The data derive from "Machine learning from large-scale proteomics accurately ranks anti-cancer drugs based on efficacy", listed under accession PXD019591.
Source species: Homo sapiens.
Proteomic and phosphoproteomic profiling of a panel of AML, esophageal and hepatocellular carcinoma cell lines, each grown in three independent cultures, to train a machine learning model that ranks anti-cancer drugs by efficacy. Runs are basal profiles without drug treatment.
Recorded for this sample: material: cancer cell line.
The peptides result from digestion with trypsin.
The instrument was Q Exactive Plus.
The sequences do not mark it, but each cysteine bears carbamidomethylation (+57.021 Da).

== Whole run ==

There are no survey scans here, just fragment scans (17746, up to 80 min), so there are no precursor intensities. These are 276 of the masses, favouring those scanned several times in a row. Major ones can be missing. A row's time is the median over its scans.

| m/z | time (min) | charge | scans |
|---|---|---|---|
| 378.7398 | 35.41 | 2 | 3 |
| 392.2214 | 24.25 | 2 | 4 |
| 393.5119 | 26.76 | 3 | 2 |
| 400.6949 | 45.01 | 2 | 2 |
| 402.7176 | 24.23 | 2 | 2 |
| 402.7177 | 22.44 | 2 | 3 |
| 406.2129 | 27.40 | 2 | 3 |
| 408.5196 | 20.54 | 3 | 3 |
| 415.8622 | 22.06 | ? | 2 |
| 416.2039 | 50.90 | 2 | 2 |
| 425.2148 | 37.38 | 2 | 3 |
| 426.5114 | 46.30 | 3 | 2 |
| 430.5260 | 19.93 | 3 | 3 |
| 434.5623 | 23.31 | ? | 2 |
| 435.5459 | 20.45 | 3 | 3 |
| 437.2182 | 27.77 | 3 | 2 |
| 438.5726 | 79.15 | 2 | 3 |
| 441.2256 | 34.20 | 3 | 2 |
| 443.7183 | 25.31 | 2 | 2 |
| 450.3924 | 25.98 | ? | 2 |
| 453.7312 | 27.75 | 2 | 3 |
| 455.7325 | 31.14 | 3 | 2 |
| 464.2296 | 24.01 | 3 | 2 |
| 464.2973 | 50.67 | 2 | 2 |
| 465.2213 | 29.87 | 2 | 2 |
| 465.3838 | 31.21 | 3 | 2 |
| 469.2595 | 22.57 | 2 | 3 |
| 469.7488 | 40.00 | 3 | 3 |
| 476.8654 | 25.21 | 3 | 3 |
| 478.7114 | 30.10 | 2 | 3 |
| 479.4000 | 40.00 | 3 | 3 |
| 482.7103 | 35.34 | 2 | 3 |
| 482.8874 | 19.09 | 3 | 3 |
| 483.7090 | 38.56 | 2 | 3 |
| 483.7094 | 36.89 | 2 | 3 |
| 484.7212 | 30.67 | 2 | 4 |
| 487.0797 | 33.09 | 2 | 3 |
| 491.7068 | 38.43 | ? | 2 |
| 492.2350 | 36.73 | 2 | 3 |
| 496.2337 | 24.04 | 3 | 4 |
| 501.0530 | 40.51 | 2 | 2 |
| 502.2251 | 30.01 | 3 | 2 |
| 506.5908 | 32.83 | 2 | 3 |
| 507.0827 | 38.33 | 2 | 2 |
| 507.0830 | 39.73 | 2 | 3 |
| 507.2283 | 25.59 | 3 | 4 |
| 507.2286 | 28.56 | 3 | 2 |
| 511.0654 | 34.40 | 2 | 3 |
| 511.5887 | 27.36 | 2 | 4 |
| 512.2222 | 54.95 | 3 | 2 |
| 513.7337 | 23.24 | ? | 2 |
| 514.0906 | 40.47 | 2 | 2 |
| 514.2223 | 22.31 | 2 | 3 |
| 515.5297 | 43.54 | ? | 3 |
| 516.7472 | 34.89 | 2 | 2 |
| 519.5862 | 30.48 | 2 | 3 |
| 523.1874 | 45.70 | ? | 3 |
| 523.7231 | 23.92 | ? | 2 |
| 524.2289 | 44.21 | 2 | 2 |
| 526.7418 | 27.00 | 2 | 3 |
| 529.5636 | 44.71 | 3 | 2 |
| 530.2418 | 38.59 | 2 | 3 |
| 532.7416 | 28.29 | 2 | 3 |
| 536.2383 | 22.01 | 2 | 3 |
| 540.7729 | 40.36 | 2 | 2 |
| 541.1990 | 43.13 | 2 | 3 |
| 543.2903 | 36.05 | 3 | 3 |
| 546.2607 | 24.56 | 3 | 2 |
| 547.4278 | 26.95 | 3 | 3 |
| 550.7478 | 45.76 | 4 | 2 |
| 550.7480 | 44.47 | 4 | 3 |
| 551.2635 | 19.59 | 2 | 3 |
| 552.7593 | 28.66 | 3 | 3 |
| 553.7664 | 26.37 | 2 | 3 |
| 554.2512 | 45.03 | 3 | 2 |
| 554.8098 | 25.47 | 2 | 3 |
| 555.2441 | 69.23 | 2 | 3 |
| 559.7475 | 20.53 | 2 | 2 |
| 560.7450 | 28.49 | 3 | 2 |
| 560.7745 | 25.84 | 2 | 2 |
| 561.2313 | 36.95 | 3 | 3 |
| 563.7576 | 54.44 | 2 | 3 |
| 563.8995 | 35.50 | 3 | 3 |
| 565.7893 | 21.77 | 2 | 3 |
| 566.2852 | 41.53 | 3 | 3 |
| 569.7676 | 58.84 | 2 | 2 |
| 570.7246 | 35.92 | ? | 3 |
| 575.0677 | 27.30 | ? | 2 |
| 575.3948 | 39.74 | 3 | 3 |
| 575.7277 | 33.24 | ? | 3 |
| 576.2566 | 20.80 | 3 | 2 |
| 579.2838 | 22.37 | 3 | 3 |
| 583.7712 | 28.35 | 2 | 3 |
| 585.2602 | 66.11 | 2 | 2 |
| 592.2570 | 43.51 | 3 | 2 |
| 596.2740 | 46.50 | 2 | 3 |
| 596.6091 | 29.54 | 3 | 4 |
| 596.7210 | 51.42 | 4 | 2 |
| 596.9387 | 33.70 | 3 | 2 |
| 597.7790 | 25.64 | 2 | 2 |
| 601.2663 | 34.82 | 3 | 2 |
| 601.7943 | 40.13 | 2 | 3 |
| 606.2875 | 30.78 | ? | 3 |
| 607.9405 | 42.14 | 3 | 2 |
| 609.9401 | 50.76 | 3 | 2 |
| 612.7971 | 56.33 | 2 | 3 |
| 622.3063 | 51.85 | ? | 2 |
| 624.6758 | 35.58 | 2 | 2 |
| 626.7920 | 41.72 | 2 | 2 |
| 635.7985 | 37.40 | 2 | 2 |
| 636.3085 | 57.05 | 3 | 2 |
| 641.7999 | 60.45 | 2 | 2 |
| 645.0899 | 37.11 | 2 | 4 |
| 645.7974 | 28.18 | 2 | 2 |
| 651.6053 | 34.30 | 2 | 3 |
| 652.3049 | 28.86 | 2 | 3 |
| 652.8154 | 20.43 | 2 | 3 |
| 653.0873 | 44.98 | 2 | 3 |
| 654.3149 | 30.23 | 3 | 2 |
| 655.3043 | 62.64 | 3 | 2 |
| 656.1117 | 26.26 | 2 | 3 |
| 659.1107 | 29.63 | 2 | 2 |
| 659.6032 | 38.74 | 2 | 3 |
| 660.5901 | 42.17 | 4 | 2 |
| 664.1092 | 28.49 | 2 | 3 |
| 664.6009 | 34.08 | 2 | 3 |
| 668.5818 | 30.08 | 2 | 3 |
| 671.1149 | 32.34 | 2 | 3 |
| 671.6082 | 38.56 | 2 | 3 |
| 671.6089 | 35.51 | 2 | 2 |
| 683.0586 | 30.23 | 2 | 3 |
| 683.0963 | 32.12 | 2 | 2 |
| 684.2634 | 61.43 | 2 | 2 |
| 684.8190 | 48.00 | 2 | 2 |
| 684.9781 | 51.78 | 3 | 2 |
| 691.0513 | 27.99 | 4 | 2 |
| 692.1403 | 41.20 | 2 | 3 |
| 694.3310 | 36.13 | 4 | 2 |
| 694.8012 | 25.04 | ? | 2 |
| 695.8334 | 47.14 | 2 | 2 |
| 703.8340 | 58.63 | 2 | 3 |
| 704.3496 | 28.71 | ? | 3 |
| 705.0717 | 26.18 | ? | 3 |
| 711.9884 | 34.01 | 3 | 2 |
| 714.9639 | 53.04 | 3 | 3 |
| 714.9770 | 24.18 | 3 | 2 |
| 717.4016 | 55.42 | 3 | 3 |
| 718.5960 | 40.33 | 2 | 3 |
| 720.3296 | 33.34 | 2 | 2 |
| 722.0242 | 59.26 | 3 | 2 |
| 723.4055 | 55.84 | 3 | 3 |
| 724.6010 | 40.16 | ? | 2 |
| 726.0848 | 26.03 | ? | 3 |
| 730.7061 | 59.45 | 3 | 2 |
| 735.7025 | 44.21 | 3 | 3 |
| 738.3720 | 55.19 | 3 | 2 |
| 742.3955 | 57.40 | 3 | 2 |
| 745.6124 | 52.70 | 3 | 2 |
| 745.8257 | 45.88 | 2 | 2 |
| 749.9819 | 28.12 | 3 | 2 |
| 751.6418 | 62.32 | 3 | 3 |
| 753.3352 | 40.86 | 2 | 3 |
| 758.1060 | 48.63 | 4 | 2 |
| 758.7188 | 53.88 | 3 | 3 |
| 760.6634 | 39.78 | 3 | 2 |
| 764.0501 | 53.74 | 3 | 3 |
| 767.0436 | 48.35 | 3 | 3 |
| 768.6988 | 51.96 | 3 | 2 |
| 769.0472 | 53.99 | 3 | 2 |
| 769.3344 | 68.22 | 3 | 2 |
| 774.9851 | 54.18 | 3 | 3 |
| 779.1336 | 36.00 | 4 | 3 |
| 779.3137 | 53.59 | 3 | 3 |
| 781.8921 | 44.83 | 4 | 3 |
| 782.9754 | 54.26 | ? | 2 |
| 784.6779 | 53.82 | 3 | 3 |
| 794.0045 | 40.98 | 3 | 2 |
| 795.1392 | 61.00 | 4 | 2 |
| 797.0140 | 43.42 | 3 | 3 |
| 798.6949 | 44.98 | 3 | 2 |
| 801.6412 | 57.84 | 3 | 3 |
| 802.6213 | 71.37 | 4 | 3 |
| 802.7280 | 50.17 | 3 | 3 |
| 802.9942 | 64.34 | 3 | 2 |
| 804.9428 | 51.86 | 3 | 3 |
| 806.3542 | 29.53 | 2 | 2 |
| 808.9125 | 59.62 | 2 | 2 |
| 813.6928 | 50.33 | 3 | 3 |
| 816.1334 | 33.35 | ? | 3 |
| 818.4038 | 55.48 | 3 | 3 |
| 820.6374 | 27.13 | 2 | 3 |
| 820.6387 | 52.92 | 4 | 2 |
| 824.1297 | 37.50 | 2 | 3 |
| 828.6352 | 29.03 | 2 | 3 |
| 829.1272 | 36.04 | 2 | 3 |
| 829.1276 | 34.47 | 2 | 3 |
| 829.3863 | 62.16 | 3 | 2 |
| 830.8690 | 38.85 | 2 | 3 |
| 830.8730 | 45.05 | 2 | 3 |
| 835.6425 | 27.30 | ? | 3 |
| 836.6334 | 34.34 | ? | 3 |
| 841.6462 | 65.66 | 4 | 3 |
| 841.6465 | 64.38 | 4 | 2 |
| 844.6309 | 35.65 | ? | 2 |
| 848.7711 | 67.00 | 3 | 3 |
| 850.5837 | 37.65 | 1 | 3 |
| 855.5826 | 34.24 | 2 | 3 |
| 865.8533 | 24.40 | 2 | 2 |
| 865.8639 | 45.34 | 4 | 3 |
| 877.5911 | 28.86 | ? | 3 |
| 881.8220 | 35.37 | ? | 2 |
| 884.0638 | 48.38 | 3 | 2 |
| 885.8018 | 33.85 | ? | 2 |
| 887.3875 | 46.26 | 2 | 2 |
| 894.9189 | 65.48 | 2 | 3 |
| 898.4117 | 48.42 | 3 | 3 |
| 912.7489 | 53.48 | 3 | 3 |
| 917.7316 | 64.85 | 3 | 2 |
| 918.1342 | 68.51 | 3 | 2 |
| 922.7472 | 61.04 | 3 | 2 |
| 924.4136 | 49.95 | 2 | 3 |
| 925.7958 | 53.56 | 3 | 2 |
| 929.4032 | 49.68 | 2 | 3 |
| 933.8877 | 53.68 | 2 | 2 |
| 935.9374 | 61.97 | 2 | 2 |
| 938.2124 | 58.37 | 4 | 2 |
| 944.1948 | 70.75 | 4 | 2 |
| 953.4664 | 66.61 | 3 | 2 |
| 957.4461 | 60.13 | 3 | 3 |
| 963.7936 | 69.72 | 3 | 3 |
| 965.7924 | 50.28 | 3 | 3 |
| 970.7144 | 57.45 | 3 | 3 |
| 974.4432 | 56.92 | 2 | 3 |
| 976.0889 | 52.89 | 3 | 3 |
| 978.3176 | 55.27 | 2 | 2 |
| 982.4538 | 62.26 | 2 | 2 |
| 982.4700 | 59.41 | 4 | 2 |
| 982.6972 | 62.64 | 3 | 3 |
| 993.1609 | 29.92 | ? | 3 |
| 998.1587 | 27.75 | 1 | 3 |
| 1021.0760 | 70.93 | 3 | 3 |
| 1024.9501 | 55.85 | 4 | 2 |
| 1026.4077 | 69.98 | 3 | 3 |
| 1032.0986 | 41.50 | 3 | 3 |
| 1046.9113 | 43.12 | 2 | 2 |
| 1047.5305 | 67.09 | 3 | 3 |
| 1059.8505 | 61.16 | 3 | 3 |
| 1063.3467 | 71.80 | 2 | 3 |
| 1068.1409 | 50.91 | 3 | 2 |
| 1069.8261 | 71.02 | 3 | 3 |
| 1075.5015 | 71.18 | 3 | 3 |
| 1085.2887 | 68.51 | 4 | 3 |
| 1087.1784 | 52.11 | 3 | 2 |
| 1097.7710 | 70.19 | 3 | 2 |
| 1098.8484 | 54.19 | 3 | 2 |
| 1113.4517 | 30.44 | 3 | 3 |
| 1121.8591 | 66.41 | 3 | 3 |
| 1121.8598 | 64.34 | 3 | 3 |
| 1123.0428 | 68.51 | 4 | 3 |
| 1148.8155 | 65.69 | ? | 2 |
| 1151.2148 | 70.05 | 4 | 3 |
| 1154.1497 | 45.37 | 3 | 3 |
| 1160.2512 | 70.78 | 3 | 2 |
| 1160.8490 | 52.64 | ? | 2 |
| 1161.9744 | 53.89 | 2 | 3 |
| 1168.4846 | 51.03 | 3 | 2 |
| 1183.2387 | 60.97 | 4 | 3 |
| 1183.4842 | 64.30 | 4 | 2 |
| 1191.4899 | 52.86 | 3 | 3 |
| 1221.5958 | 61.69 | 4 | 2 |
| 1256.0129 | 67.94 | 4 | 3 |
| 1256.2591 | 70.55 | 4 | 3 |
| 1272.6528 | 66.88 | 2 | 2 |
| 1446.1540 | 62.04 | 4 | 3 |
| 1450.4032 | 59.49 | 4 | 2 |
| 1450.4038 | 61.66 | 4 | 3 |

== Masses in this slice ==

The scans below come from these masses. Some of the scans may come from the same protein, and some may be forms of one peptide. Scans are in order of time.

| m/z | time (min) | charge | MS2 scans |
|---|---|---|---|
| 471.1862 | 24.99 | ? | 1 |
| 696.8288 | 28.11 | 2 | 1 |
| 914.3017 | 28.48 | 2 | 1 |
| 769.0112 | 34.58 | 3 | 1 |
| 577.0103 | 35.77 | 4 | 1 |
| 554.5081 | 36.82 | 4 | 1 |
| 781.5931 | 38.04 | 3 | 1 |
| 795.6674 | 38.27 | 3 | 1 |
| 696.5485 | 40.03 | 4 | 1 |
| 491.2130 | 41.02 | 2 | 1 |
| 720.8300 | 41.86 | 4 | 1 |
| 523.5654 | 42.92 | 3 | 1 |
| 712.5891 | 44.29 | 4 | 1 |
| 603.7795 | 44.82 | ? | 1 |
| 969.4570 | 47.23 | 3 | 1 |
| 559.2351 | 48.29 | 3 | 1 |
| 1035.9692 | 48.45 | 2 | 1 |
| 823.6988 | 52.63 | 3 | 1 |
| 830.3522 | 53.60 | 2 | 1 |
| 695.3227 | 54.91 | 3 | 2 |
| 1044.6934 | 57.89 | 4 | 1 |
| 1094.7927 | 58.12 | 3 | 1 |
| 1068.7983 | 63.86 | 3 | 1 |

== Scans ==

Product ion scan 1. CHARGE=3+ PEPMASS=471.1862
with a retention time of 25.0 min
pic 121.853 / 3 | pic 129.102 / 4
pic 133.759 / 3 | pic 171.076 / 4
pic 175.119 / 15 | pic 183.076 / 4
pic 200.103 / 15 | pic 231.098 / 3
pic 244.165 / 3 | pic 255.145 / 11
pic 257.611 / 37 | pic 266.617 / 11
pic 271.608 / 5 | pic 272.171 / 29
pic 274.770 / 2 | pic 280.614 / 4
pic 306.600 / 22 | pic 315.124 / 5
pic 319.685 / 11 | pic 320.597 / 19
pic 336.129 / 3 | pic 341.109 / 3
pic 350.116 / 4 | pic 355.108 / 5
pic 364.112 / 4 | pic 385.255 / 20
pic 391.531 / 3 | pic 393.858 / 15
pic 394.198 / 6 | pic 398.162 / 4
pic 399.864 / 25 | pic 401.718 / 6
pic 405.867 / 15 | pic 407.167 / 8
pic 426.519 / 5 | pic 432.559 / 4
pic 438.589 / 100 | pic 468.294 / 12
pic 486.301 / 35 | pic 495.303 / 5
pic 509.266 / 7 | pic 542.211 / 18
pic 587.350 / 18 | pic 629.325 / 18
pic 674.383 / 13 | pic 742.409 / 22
Possible peptides:
1. S(ph)EHS(ph)HSTTLPR (near certain)
Protein: Integrin beta-4 (ITGB4, P16144)
Marked peaks: [(486.30, "y4"), (272.17, "y2"), (385.26, "y3"), (320.60, "b5-98^2"), (587.35, "y5"), (175.12, "y1"), (674.38, "y6"), (468.29, "y4-18"), (255.15, "y2-17"), (509.27, "y9-98^2"), (364.11, "b6-98^2"), (336.13, "b3-98")]

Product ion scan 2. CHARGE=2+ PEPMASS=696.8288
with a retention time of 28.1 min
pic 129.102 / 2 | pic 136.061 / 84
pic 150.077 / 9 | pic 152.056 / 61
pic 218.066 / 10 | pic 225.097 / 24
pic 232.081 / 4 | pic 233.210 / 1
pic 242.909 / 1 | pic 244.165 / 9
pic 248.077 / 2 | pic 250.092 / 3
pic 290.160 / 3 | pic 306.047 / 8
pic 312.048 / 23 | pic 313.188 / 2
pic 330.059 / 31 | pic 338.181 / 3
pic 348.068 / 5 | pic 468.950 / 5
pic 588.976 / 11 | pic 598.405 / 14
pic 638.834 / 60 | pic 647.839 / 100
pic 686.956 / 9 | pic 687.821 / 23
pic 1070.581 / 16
Possible peptides:
1. HSLTSQSQIS(ph)PK (toss-up)
2. HSLT(ph)SQSQISPK (long shot)
3. HSLTSQS(ph)QISPK (long shot)
4. HSLTS(ph)QSQISPK (long shot)
Protein: Caprin-2 (CAPRIN2, Q6IMN6)
Marked peaks under the best match: [(647.84, "prec-98^2"), (225.10, "b2"), (687.82, "prec-18^2"), (1070.58, "y10-98"), (244.17, "y2"), (338.18, "b3"), (129.10, "y1-18"), (313.19, "y3-98")]

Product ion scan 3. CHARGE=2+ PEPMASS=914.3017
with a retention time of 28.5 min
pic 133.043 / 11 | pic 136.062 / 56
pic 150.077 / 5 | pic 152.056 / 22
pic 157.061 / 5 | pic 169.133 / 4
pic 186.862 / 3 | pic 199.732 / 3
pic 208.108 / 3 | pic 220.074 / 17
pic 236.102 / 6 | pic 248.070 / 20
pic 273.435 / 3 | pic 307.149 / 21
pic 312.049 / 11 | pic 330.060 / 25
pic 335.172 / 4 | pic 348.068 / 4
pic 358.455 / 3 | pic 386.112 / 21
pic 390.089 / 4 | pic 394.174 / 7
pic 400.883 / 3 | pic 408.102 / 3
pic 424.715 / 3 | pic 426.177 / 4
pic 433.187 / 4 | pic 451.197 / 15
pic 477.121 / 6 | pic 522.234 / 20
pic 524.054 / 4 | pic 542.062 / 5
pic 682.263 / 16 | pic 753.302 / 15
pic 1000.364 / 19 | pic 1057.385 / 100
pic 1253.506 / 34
Possible peptides:
1. CSCS(ph)PVGSCACAGSCK (near certain)
Protein: Metallothionein-1X (MT1X, P80297)
Marked peaks: [(1057.39, "y10"), (1253.51, "y12"), (248.07, "b2"), (522.23, "y5"), (1000.36, "y9"), (220.07, "a2"), (682.26, "y6"), (753.30, "y7"), (451.20, "y4"), (133.04, "a1"), (394.17, "y3"), (477.12, "b4-98"), (433.19, "y4-18"), (390.09, "b3-18"), (408.10, "b3")]

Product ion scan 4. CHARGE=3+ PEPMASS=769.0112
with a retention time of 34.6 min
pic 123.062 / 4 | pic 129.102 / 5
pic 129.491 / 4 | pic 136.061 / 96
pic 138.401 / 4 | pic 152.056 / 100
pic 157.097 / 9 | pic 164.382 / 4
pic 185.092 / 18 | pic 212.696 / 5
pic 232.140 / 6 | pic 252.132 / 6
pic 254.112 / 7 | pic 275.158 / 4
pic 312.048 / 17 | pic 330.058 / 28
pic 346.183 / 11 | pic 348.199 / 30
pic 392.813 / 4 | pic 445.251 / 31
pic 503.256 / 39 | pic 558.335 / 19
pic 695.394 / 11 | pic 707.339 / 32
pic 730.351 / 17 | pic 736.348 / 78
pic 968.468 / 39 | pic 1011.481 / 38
Possible peptides:
1. SPSGSQRPSVS(ph)DDTEHLVNGR (long shot)
2. SPSGSQRPS(ph)VSDDTEHLVNGR (long shot)
3. SPSGS(ph)QRPSVSDDTEHLVNGR (long shot)
4. SPSGSQRPSVSDDT(ph)EHLVNGR (long shot)
Protein: a variant or close relative of Integrin beta-4 (ITGB4, P16144)
Marked peaks under the best match: [(736.35, "prec-98^3"), (968.47, "y18-98^2"), (445.25, "y4"), (348.20, "y6^2"), (558.34, "y5"), (185.09, "b2"), (695.39, "y6"), (346.18, "y3"), (157.10, "a2"), (254.11, "b3-18"), (232.14, "y2")]

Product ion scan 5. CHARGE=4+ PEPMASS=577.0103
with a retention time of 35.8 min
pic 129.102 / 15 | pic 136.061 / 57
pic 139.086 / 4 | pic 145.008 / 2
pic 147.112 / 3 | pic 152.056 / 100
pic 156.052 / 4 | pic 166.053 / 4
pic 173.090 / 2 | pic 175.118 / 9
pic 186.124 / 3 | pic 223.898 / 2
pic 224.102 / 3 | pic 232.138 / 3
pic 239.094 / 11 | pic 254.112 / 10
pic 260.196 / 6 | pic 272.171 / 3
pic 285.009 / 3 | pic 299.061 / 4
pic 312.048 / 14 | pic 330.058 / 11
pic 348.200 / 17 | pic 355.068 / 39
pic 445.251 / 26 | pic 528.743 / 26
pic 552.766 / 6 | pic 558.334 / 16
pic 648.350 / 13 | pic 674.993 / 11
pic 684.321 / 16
Possible peptides:
1. S(ph)PSGSQRPSVSDDTEHLVNGR (toss-up)
2. SPS(ph)GSQRPSVSDDTEHLVNGR (long shot)
3. SPSGSQRPSVS(ph)DDTEHLVNGR (long shot)
4. SPSGSQRPS(ph)VSDDTEHLVNGR (long shot)
Protein: a variant or close relative of Integrin beta-4 (ITGB4, P16144), if the peptide is right
Marked peaks under the best match: [(445.25, "y4"), (348.20, "y6^2"), (558.33, "y5"), (254.11, "b3-98"), (175.12, "y1"), (232.14, "y2")]

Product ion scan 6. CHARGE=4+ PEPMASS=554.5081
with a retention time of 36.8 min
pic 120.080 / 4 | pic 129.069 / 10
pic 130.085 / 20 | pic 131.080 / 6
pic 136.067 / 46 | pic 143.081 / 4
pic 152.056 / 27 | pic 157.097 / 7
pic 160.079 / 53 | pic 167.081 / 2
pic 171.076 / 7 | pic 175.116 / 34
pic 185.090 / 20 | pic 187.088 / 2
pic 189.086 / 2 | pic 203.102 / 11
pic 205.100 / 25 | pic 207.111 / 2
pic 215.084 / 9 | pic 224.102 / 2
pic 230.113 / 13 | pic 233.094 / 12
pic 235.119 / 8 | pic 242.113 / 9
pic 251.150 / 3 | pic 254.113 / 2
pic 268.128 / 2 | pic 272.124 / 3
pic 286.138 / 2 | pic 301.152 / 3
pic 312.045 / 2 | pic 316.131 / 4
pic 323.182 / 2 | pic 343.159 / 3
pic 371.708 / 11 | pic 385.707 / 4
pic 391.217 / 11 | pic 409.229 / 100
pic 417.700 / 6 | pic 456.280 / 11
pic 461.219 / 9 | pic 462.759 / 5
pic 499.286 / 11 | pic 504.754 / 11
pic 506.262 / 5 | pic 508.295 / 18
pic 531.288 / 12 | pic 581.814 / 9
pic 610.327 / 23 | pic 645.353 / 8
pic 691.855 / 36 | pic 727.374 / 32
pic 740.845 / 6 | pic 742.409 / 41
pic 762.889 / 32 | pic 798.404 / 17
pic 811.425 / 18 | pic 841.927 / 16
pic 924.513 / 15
Possible peptides:
1. MTTTSAAAYGTHLS(ph)PHVPHR (near certain)
Protein: Integrin beta-4 (ITGB4, P16144)
Marked peaks: [(409.23, "y3"), (742.41, "y6"), (691.86, "y12-98^2"), (175.12, "y1"), (762.89, "y14-98^2"), (727.37, "y13-98^2"), (205.10, "a2"), (610.33, "y11-98^2"), (185.09, "internal TT-18"), (508.30, "y4"), (811.43, "y7-98"), (798.40, "y15-98^2"), (841.93, "y16-98^2"), (924.51, "y8-98"), (230.11, "internal SAA"), (233.09, "b2"), (531.29, "y9-98^2"), (391.22, "y3-18"), (371.71, "y6^2"), (203.10, "internal TT"), (581.81, "y10-98^2"), (215.08, "b2-18"), (645.35, "y5"), (235.12, "internal PH"), (171.08, "internal TS-18"), (740.85, "y12^2"), (462.76, "y8-98^2"), (143.08, "internal AA"), (316.13, "b3-18"), (251.15, "internal HL"), (301.15, "internal SAAA"), (189.09, "internal TS"), (323.18, "y5^2")]

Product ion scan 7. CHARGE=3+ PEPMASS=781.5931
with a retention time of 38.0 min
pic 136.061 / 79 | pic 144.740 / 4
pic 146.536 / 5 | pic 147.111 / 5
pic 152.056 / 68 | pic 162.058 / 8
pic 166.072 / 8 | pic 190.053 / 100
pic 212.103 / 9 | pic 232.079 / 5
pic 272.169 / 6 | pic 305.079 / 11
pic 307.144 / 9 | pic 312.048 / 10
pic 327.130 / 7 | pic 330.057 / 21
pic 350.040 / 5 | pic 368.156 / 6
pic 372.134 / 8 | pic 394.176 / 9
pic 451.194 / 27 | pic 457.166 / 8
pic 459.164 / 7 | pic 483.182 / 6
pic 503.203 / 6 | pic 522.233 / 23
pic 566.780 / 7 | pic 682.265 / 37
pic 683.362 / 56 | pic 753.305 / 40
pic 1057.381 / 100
Against scan 3, this peptide measures about 515.17 Da heavier. Recurring here: scan 3's y3, y4, y5, y6, y7 and y10.
Possible peptides:
1. (ac)-M(ox)DPNCSCS(ph)PVGSCACAGSCK (likely)
2. (ac)-M(ox)DPNCS(ph)CSPVGSCACAGSCK (long shot)
Protein: Metallothionein-1X (MT1X, P80297)
Marked peaks under the best match: [(1057.38, "y10"), (190.05, "b1"), (753.31, "y7"), (682.27, "y6"), (451.19, "y4"), (522.23, "y5"), (305.08, "b2"), (307.14, "y2"), (394.18, "y3"), (212.10, "internal PN"), (372.13, "internal PNC"), (162.06, "a1"), (457.17, "y8^2"), (459.16, "internal PNCS"), (327.13, "internal DPN"), (368.16, "y7-18^2"), (147.11, "y1")]

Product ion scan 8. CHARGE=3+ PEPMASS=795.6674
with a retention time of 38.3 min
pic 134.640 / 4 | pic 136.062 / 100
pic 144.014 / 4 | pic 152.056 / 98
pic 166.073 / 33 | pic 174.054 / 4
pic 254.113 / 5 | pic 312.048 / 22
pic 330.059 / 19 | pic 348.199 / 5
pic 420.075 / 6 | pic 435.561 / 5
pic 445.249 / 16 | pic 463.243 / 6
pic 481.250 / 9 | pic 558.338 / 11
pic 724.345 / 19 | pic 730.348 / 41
Possible peptides:
1. S(ph)PSGSQRPSVS(ph)DDTEHLVNGR (long shot)
2. S(ph)PSGSQRPS(ph)VSDDTEHLVNGR (long shot)
3. S(ph)PSGS(ph)QRPSVSDDTEHLVNGR (long shot)
4. S(ph)PS(ph)GSQRPSVSDDTEHLVNGR (long shot)
Protein: a variant or close relative of Integrin beta-4 (ITGB4, P16144), if the peptide is right
Marked peaks under the best match: [(445.25, "y4"), (558.34, "y5"), (463.24, "y8^2"), (348.20, "y6^2"), (254.11, "b3-98")]

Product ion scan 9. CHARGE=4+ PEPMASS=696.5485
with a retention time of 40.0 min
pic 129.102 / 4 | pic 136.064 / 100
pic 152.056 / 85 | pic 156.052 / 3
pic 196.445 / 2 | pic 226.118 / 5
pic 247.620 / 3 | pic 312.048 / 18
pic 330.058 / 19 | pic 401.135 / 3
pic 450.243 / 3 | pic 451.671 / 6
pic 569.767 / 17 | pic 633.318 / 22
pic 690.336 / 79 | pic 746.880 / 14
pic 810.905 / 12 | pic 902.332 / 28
Possible peptides:
1. AGIPQHHPPMAQNLQYPDDS(ph)DDEK (toss-up)
Protein: Nectin-1 (NECTIN1, Q15223), if the peptide is right
Marked peaks: [(690.34, "b13^2"), (902.33, "y8-98"), (633.32, "b12^2"), (746.88, "b14^2"), (810.91, "b15^2"), (451.67, "y8-98^2"), (129.10, "y1-18"), (450.24, "b5-17")]

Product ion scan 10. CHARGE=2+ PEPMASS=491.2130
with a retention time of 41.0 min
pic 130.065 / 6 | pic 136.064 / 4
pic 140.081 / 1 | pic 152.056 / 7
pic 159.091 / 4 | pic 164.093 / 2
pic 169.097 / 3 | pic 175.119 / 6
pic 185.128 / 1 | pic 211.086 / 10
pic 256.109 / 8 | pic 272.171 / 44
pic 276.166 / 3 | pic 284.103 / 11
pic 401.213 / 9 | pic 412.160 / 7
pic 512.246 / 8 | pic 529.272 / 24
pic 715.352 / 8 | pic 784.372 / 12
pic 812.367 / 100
Possible peptides:
1. VS(ph)WQEPR (near certain)
Protein: Integrin beta-4 (ITGB4, P16144)
Marked peaks: [(272.17, "y2"), (529.27, "y4"), (784.37, "y6-98"), (401.21, "y3"), (715.35, "y5"), (512.25, "y4-17"), (175.12, "y1"), (159.09, "immonium W"), (169.10, "b2-98")]

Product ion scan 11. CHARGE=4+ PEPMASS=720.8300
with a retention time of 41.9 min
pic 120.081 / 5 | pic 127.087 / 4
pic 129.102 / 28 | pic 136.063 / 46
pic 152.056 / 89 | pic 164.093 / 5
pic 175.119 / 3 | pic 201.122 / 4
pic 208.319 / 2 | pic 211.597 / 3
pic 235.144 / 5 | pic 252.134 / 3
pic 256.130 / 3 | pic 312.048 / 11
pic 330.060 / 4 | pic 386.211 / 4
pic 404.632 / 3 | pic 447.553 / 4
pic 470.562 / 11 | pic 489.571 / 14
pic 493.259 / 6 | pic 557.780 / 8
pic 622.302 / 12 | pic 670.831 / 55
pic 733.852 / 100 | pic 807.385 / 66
Possible peptides:
1. AMKPPGGESSNLFGS(ph)PEEATPSSRPNR (very likely)
Protein: Jupiter microtubule associated homolog 2 (JPT2, Q9H910)
Marked peaks: [(733.85, "y14-98^2"), (807.39, "y15-98^2"), (670.83, "y12^2"), (622.30, "y11^2"), (557.78, "y10^2"), (493.26, "y9^2"), (120.08, "immonium F"), (447.55, "y12^3"), (386.21, "y3"), (252.13, "internal PPG"), (175.12, "y1")]

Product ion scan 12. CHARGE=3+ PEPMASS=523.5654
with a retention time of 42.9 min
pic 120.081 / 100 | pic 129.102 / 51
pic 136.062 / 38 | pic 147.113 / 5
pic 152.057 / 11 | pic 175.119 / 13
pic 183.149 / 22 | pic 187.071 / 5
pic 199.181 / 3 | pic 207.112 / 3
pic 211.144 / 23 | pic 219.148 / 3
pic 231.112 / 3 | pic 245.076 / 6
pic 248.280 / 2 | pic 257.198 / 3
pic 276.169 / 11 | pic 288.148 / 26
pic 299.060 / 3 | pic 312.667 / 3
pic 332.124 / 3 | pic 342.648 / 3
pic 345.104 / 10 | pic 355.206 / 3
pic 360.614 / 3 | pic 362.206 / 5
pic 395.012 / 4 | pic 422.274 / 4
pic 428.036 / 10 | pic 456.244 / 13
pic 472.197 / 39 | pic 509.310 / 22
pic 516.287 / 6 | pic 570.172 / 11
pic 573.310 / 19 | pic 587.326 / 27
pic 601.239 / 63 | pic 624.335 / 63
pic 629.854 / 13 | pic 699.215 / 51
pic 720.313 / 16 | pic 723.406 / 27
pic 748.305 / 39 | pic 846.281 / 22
Possible peptides:
1. RMS(ph)DEFVDSFKK (near certain)
Protein: Bcl2-associated agonist of cell death (BAD, Q92934)
Marked peaks: [(120.08, "immonium F"), (601.24, "b5-98"), (624.34, "y5"), (129.10, "y1-18"), (699.22, "b5"), (472.20, "b4-98"), (748.31, "b6-98"), (723.41, "y6"), (288.15, "b2"), (509.31, "y4"), (846.28, "b6"), (276.17, "internal FK"), (570.17, "b4"), (245.08, "internal DE"), (147.11, "y1"), (362.21, "y6^2"), (422.27, "y3"), (312.67, "y5^2"), (257.20, "y2-18")]

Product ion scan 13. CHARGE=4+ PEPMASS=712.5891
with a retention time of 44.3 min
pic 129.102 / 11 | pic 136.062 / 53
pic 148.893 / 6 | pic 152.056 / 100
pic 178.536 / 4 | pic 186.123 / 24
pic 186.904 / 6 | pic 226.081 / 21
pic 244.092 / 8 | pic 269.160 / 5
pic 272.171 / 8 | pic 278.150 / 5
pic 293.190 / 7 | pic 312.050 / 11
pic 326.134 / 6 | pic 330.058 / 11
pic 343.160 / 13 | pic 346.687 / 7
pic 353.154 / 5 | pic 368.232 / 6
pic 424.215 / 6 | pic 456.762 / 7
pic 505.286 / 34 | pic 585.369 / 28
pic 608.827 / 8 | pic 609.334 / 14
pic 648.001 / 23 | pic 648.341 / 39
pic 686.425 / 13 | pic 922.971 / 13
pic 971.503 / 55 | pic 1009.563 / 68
Possible peptides:
1. QDVVGKT(ph)PPSTTVGSHS(ph)PPETPVLTR (toss-up)
2. QDVVGKT(ph)PPSTTVGS(ph)HSPPETPVLTR (long shot)
3. QDVVGKT(ph)PPS(ph)TTVGSHSPPETPVLTR (long shot)
4. QDVVGKT(ph)PPSTT(ph)VGSHSPPETPVLTR (long shot)
Protein: MYND-type zinc finger-containing chromatin reader ZMYND8 (ZMYND8, Q9ULU4), if the peptide is right
Marked peaks under the best match: [(1009.56, "y9"), (971.50, "y19-98^2"), (505.29, "y9^2"), (585.37, "y5"), (186.12, "y3-18^2"), (226.08, "b2-18"), (609.33, "b6-18"), (922.97, "y18-98^2"), (686.43, "y6"), (343.16, "b3"), (244.09, "b2"), (293.19, "y5^2"), (456.76, "y8^2"), (326.13, "b3-17"), (424.22, "b4-18")]

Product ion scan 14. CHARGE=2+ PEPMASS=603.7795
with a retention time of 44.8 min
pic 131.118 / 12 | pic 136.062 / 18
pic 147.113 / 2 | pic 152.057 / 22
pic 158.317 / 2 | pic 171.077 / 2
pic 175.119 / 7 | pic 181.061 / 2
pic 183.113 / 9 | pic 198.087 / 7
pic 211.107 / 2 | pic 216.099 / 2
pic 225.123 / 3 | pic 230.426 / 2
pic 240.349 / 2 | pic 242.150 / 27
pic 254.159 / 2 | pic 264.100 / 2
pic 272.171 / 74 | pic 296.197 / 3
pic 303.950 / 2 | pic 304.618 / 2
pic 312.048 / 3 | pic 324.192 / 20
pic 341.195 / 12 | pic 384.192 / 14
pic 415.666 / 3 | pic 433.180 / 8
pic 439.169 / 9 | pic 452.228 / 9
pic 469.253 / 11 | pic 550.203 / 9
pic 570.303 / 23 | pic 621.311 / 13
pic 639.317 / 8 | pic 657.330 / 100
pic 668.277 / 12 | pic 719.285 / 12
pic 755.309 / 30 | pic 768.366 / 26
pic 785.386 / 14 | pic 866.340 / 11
Possible peptides:
1. (pyro)-QVLQSTQS(ph)PR (near certain)
Protein: PALM2-AKAP2 fusion protein (PALM2AKAP2, Q9Y2D5)
Marked peaks: [(657.33, "y6-98"), (272.17, "y2"), (755.31, "y6"), (242.15, "internal LQ"), (570.30, "y5-98"), (324.19, "b3"), (785.39, "y7-98"), (668.28, "y5"), (341.20, "y3-98"), (866.34, "y7-17"), (469.25, "y4-98"), (439.17, "y3"), (550.20, "y4-17"), (183.11, "a2"), (433.18, "y7-18^2"), (198.09, "internal QS-18"), (175.12, "y1"), (296.20, "a3"), (216.10, "internal QS"), (254.16, "y2-18"), (211.11, "b2")]

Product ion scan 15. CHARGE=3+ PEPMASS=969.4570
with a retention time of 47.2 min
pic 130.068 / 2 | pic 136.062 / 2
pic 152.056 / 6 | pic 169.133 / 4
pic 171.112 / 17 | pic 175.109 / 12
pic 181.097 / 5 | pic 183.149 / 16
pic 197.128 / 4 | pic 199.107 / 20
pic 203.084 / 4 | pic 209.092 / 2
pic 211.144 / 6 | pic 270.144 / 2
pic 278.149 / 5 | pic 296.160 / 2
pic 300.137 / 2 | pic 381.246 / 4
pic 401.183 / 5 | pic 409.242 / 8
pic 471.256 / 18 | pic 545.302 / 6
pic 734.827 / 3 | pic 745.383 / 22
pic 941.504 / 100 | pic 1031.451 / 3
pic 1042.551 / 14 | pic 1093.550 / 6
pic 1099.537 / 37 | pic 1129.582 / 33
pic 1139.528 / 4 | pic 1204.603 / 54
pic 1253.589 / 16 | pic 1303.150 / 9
Possible peptides:
1. MAPTPIPTRS(ph)PSDSSTASTPVAEQIER (toss-up)
2. MAPTPIPTRSPSDSS(ph)TASTPVAEQIER (long shot)
3. MAPTPIPTRSPSDS(ph)STASTPVAEQIER (long shot)
4. MAPTPIPTRSPS(ph)DSSTASTPVAEQIER (long shot)
Protein: Drebrin (DBN1, Q16643), if the peptide is right
Marked peaks under the best match: [(941.50, "y8"), (1204.60, "y23-98^2"), (1099.54, "y21-98^2"), (1129.58, "y10"), (745.38, "y6"), (199.11, "internal PT"), (471.26, "y8^2"), (171.11, "internal VA"), (1253.59, "y23^2"), (183.15, "internal PI-28"), (1042.55, "y9"), (409.24, "internal PTPI"), (211.14, "internal PI"), (545.30, "y4"), (401.18, "b4"), (181.10, "internal PT-18"), (278.15, "internal PTP-18"), (1139.53, "y21-18^2"), (169.13, "internal PV-28"), (203.08, "b2"), (197.13, "internal PV"), (270.14, "internal APT"), (300.14, "b3"), (296.16, "internal PTP")]

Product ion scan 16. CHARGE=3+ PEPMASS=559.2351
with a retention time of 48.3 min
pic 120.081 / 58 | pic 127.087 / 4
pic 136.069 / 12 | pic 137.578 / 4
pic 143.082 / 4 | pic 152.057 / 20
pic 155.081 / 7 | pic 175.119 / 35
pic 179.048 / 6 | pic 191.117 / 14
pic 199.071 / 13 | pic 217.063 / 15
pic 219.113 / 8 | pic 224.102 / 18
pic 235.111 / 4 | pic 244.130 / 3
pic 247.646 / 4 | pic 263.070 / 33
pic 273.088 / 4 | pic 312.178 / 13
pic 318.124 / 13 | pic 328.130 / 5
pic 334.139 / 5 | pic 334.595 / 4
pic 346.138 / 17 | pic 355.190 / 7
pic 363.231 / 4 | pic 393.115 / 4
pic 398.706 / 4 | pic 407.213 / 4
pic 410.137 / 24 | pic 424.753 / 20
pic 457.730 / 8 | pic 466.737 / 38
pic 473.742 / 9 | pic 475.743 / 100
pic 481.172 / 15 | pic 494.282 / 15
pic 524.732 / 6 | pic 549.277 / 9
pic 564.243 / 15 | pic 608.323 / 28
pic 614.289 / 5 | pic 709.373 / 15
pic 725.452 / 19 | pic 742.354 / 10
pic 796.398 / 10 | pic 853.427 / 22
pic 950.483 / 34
Possible peptides:
1. M(ox)DFAFPGSTNS(ph)LHR (near certain)
Protein: Integrin beta-4 (ITGB4, P16144)
Marked peaks: [(475.74, "y9-98^2"), (120.08, "immonium F"), (175.12, "y1"), (950.48, "y9-98"), (263.07, "b2"), (608.32, "y5-98"), (410.14, "b3"), (853.43, "y8-98"), (346.14, "b3-64"), (494.28, "y4-98"), (564.24, "b5-64"), (709.37, "y6-98"), (481.17, "b4"), (191.12, "internal FA-28"), (199.07, "b2-64"), (312.18, "y2"), (796.40, "y7-98"), (549.28, "y10-98^2"), (219.11, "internal FA"), (155.08, "internal PG"), (355.19, "y6-98^2"), (524.73, "y9^2"), (334.14, "internal DFA"), (127.09, "internal PG-28"), (398.71, "y7-98^2"), (247.65, "y4-98^2")]

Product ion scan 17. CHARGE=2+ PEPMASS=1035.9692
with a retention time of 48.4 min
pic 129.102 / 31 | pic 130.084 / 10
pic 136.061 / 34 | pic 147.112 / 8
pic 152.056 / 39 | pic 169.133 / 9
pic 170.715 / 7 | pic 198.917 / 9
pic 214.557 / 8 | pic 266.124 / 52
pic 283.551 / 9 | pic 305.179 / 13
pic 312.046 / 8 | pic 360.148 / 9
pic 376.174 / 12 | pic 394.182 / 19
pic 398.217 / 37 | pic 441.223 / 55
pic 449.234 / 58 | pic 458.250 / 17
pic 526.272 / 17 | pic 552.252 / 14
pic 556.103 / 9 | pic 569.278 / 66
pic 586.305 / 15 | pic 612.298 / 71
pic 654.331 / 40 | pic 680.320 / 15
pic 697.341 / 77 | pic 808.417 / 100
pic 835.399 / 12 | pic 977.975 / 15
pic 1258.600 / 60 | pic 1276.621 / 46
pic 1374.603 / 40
Possible peptides: unidentified

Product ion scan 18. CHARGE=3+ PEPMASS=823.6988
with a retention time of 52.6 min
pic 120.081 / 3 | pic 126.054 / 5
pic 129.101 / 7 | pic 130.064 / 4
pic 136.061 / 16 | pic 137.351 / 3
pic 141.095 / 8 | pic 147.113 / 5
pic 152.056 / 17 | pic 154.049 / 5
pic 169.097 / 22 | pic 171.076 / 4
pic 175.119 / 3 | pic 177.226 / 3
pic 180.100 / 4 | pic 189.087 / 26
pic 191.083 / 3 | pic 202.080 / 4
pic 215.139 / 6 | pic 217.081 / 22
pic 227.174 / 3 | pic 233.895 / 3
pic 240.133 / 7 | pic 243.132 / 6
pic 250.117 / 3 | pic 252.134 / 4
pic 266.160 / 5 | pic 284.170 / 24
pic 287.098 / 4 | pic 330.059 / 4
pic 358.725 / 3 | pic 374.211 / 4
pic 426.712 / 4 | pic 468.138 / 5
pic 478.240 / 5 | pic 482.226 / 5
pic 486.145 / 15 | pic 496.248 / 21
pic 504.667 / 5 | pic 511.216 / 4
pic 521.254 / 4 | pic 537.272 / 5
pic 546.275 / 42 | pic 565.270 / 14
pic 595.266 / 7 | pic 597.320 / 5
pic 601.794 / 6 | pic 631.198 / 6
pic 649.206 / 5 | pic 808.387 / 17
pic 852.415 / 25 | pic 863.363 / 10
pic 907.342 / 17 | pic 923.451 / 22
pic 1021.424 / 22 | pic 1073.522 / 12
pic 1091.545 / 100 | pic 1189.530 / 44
Possible peptides:
1. SEGDNYSATLLEPAASSLS(ph)PDHK (very likely)
Protein: PALM2-AKAP2 fusion protein (PALM2AKAP2, Q9Y2D5)
Marked peaks: [(1091.55, "y11-98"), (1189.53, "y11"), (546.28, "y11-98^2"), (189.09, "a2"), (852.42, "y8-98"), (284.17, "y2"), (217.08, "b2"), (923.45, "y9-98"), (169.10, "internal PA"), (1021.42, "y9"), (496.25, "y4"), (907.34, "b9-18"), (486.15, "b5-17"), (565.27, "y5-98"), (863.36, "y7"), (595.27, "y11^2"), (129.10, "y1-18"), (240.13, "internal PAA"), (215.14, "internal TL"), (243.13, "internal LE"), (266.16, "y2-18"), (649.21, "b6-17"), (478.24, "y4-18"), (147.11, "y1"), (287.10, "internal GDN"), (426.71, "y8-98^2"), (511.22, "y9^2"), (227.17, "internal LL")]

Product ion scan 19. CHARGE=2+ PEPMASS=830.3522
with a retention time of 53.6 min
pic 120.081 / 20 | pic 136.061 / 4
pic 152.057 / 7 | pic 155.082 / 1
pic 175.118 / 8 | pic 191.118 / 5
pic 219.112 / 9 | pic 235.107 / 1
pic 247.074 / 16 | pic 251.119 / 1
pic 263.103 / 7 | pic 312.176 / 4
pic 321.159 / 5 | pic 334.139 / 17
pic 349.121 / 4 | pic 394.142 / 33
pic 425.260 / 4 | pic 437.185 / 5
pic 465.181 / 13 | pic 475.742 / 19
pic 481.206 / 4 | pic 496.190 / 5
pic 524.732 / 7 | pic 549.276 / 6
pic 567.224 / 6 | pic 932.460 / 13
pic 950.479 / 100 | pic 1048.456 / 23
Possible peptides:
1. MDFAFPGSTNS(ph)LHR (toss-up)
2. MDFAFPGS(ph)TNSLHR (long shot)
3. MDFAFPGST(ph)NSLHR (long shot)
Protein: Integrin beta-4 (ITGB4, P16144)
Marked peaks under the best match: [(950.48, "y9-98"), (394.14, "b3"), (1048.46, "y9"), (120.08, "immonium F"), (475.74, "y9-98^2"), (334.14, "internal DFA"), (247.07, "b2"), (465.18, "b4"), (219.11, "internal FA"), (175.12, "y1"), (263.10, "internal DF"), (524.73, "y9^2"), (549.28, "y10-98^2"), (191.12, "internal FA-28"), (437.19, "a4"), (481.21, "internal DFAF"), (425.26, "y3"), (312.18, "y2"), (155.08, "internal PG"), (235.11, "internal DF-28")]

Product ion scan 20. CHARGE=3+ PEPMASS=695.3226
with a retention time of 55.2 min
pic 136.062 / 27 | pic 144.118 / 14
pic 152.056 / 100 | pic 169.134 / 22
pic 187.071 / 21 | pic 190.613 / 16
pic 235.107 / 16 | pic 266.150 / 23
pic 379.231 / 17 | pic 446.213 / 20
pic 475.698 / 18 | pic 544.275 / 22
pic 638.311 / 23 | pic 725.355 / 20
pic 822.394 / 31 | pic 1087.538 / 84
Possible peptides:
1. DALGDSLQVPVS(ph)PSSTTSSR (very likely)
Protein: PALM2-AKAP2 fusion protein (PALM2AKAP2, Q9Y2D5)
Marked peaks: [(1087.54, "y11-98"), (822.39, "y8"), (638.31, "y6"), (544.28, "y11-98^2"), (187.07, "b2"), (725.36, "y7"), (446.21, "y9-98^2")]

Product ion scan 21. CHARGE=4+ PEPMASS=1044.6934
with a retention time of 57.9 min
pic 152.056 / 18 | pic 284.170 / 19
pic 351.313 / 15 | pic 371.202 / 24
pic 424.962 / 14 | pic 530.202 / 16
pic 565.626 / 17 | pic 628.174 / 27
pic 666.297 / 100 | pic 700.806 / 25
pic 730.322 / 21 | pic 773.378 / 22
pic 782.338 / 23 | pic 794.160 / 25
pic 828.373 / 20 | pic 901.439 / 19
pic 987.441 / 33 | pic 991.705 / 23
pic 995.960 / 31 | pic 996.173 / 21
Possible peptides:
1. (pyro)-QS(ph)PDHPTVGAGVLHITENGPTEVDYS(ph)PSDMQDSSLSHK (likely)
Protein: Microtubule-associated protein 1B (MAP1B, P46821), if the peptide is right
Marked peaks: [(666.30, "y12^2"), (987.44, "b19^2"), (628.17, "b5"), (700.81, "y13-98^2"), (371.20, "y3"), (782.34, "y14-98^2"), (773.38, "y7"), (730.32, "b14^2"), (828.37, "b16-18^2"), (284.17, "y2"), (901.44, "y8"), (530.20, "b5-98")]

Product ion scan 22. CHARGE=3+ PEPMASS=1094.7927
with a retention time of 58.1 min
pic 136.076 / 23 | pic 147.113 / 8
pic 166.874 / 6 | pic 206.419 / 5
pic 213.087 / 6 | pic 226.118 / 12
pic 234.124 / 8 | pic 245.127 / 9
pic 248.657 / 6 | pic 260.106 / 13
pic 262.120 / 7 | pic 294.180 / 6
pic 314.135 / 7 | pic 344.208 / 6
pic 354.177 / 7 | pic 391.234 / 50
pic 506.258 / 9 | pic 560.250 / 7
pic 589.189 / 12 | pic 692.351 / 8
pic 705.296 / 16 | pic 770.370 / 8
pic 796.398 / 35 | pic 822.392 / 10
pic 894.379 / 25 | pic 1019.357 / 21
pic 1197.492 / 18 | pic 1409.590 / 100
Possible peptides:
1. MQES(ph)PKLPQQSYNFDPDTCDESVDPFK (very likely)
Protein: Transforming acidic coiled-coil-containing protein 2 (TACC2, O95359)
Marked peaks: [(1409.59, "y12"), (391.23, "y3"), (796.40, "b7-98"), (894.38, "b7"), (136.08, "immonium Y"), (1197.49, "y10"), (705.30, "y12^2"), (260.11, "b2"), (226.12, "internal PQ"), (589.19, "internal PDTCD"), (245.13, "internal PF"), (506.26, "y4"), (692.35, "y6"), (147.11, "y1"), (234.12, "internal NF-28"), (560.25, "b9^2"), (262.12, "internal NF"), (354.18, "internal PQQ"), (314.14, "internal PDT"), (294.18, "y2"), (213.09, "internal DP")]

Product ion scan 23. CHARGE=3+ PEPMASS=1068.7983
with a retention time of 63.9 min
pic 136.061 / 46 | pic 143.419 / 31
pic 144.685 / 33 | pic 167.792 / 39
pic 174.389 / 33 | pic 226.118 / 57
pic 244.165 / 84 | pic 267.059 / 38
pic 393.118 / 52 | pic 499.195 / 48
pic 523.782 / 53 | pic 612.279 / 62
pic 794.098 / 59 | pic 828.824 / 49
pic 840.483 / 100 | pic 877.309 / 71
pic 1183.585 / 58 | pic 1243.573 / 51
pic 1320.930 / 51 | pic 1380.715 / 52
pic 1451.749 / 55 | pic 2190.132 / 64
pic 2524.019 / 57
Possible peptides:
1. KPSLVSDLPWEGAAPQSPSFS(ph)GSEDSGS(ph)PK (long shot)
2. KPSLVSDLPWEGAAPQSPS(ph)FSGSEDSGS(ph)PK (long shot)
3. KPSLVSDLPWEGAAPQSPSFSGS(ph)EDSGS(ph)PK (long shot)
4. KPSLVSDLPWEGAAPQSPSFS(ph)GSEDS(ph)GSPK (long shot)
Protein: Beta-2-syntrophin (SNTB2, Q13425), if the peptide is right
Marked peaks under the best match: [(840.48, "b8"), (244.17, "y2"), (612.28, "internal PWEGAA"), (1451.75, "b14"), (1380.72, "b13")]

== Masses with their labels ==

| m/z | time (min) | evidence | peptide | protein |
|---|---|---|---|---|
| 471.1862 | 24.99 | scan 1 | S(ph)EHS(ph)HSTTLPR | ITGB4 |
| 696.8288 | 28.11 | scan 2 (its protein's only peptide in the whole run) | HSLTSQSQIS(ph)PK (site uncertain) | CAPRIN2 (rests on one peptide) |
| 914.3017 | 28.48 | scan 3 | CSCS(ph)PVGSCACAGSCK | MT1X |
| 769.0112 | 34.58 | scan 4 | SPSGSQRPSVS(ph)DDTEHLVNGR (site uncertain) | a variant or close relative of ITGB4 |
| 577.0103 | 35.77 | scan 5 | S(ph)PSGSQRPSVSDDTEHLVNGR (uncertain) | a variant or close relative of ITGB4, if the peptide is right |
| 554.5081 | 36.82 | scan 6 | MTTTSAAAYGTHLS(ph)PHVPHR | ITGB4 |
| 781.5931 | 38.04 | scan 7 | (ac)-M(ox)DPNCSCS(ph)PVGSCACAGSCK (site uncertain) | MT1X |
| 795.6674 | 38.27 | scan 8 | S(ph)PSGSQRPSVS(ph)DDTEHLVNGR (only a guess) | a variant or close relative of ITGB4, if the peptide is right |
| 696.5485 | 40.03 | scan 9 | AGIPQHHPPMAQNLQYPDDS(ph)DDEK (uncertain) | NECTIN1, if the peptide is right |
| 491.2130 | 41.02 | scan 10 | VS(ph)WQEPR | ITGB4 |
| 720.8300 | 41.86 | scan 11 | AMKPPGGESSNLFGS(ph)PEEATPSSRPNR | JPT2 |
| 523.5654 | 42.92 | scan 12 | RMS(ph)DEFVDSFKK | BAD |
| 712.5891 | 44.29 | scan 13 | QDVVGKT(ph)PPSTTVGSHS(ph)PPETPVLTR (only a guess) | ZMYND8, if the peptide is right |
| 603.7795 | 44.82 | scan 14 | (pyro)-QVLQSTQS(ph)PR | PALM2AKAP2 |
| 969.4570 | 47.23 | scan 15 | MAPTPIPTRS(ph)PSDSSTASTPVAEQIER (only a guess) | DBN1, if the peptide is right |
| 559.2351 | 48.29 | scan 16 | M(ox)DFAFPGSTNS(ph)LHR | ITGB4 |
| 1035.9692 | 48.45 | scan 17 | no label | - |
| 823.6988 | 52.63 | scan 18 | SEGDNYSATLLEPAASSLS(ph)PDHK | PALM2AKAP2 |
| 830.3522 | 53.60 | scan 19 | MDFAFPGSTNS(ph)LHR (site uncertain) | ITGB4 |
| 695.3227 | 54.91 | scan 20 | DALGDSLQVPVS(ph)PSSTTSSR | PALM2AKAP2 |
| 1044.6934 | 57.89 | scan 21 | (pyro)-QS(ph)PDHPTVGAGVLHITENGPTEVDYS(ph)PSDMQDSSLSHK (uncertain) | MAP1B, if the peptide is right |
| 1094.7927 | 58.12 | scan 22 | MQES(ph)PKLPQQSYNFDPDTCDESVDPFK | TACC2 |
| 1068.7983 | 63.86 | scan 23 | KPSLVSDLPWEGAAPQSPSFS(ph)GSEDSGS(ph)PK (only a guess) | SNTB2, if the peptide is right |

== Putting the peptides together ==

- Scans 1, 4, 6, 10, 16 and 19: 5 peptides of Integrin beta-4 (ITGB4, P16144) or of its close relatives. Scans 5 and 8 may belong here too.
- Scans 3 and 7: 2 peptides of Metallothionein-1X (MT1X, P80297). These scans cover residues 1-20 of its 61 residues.
- Scans 14, 18 and 20: 3 peptides of PALM2-AKAP2 fusion protein (PALM2AKAP2, Q9Y2D5). These scans cover residues 208-230, 372-391 and 972-981 of its 1103 residues.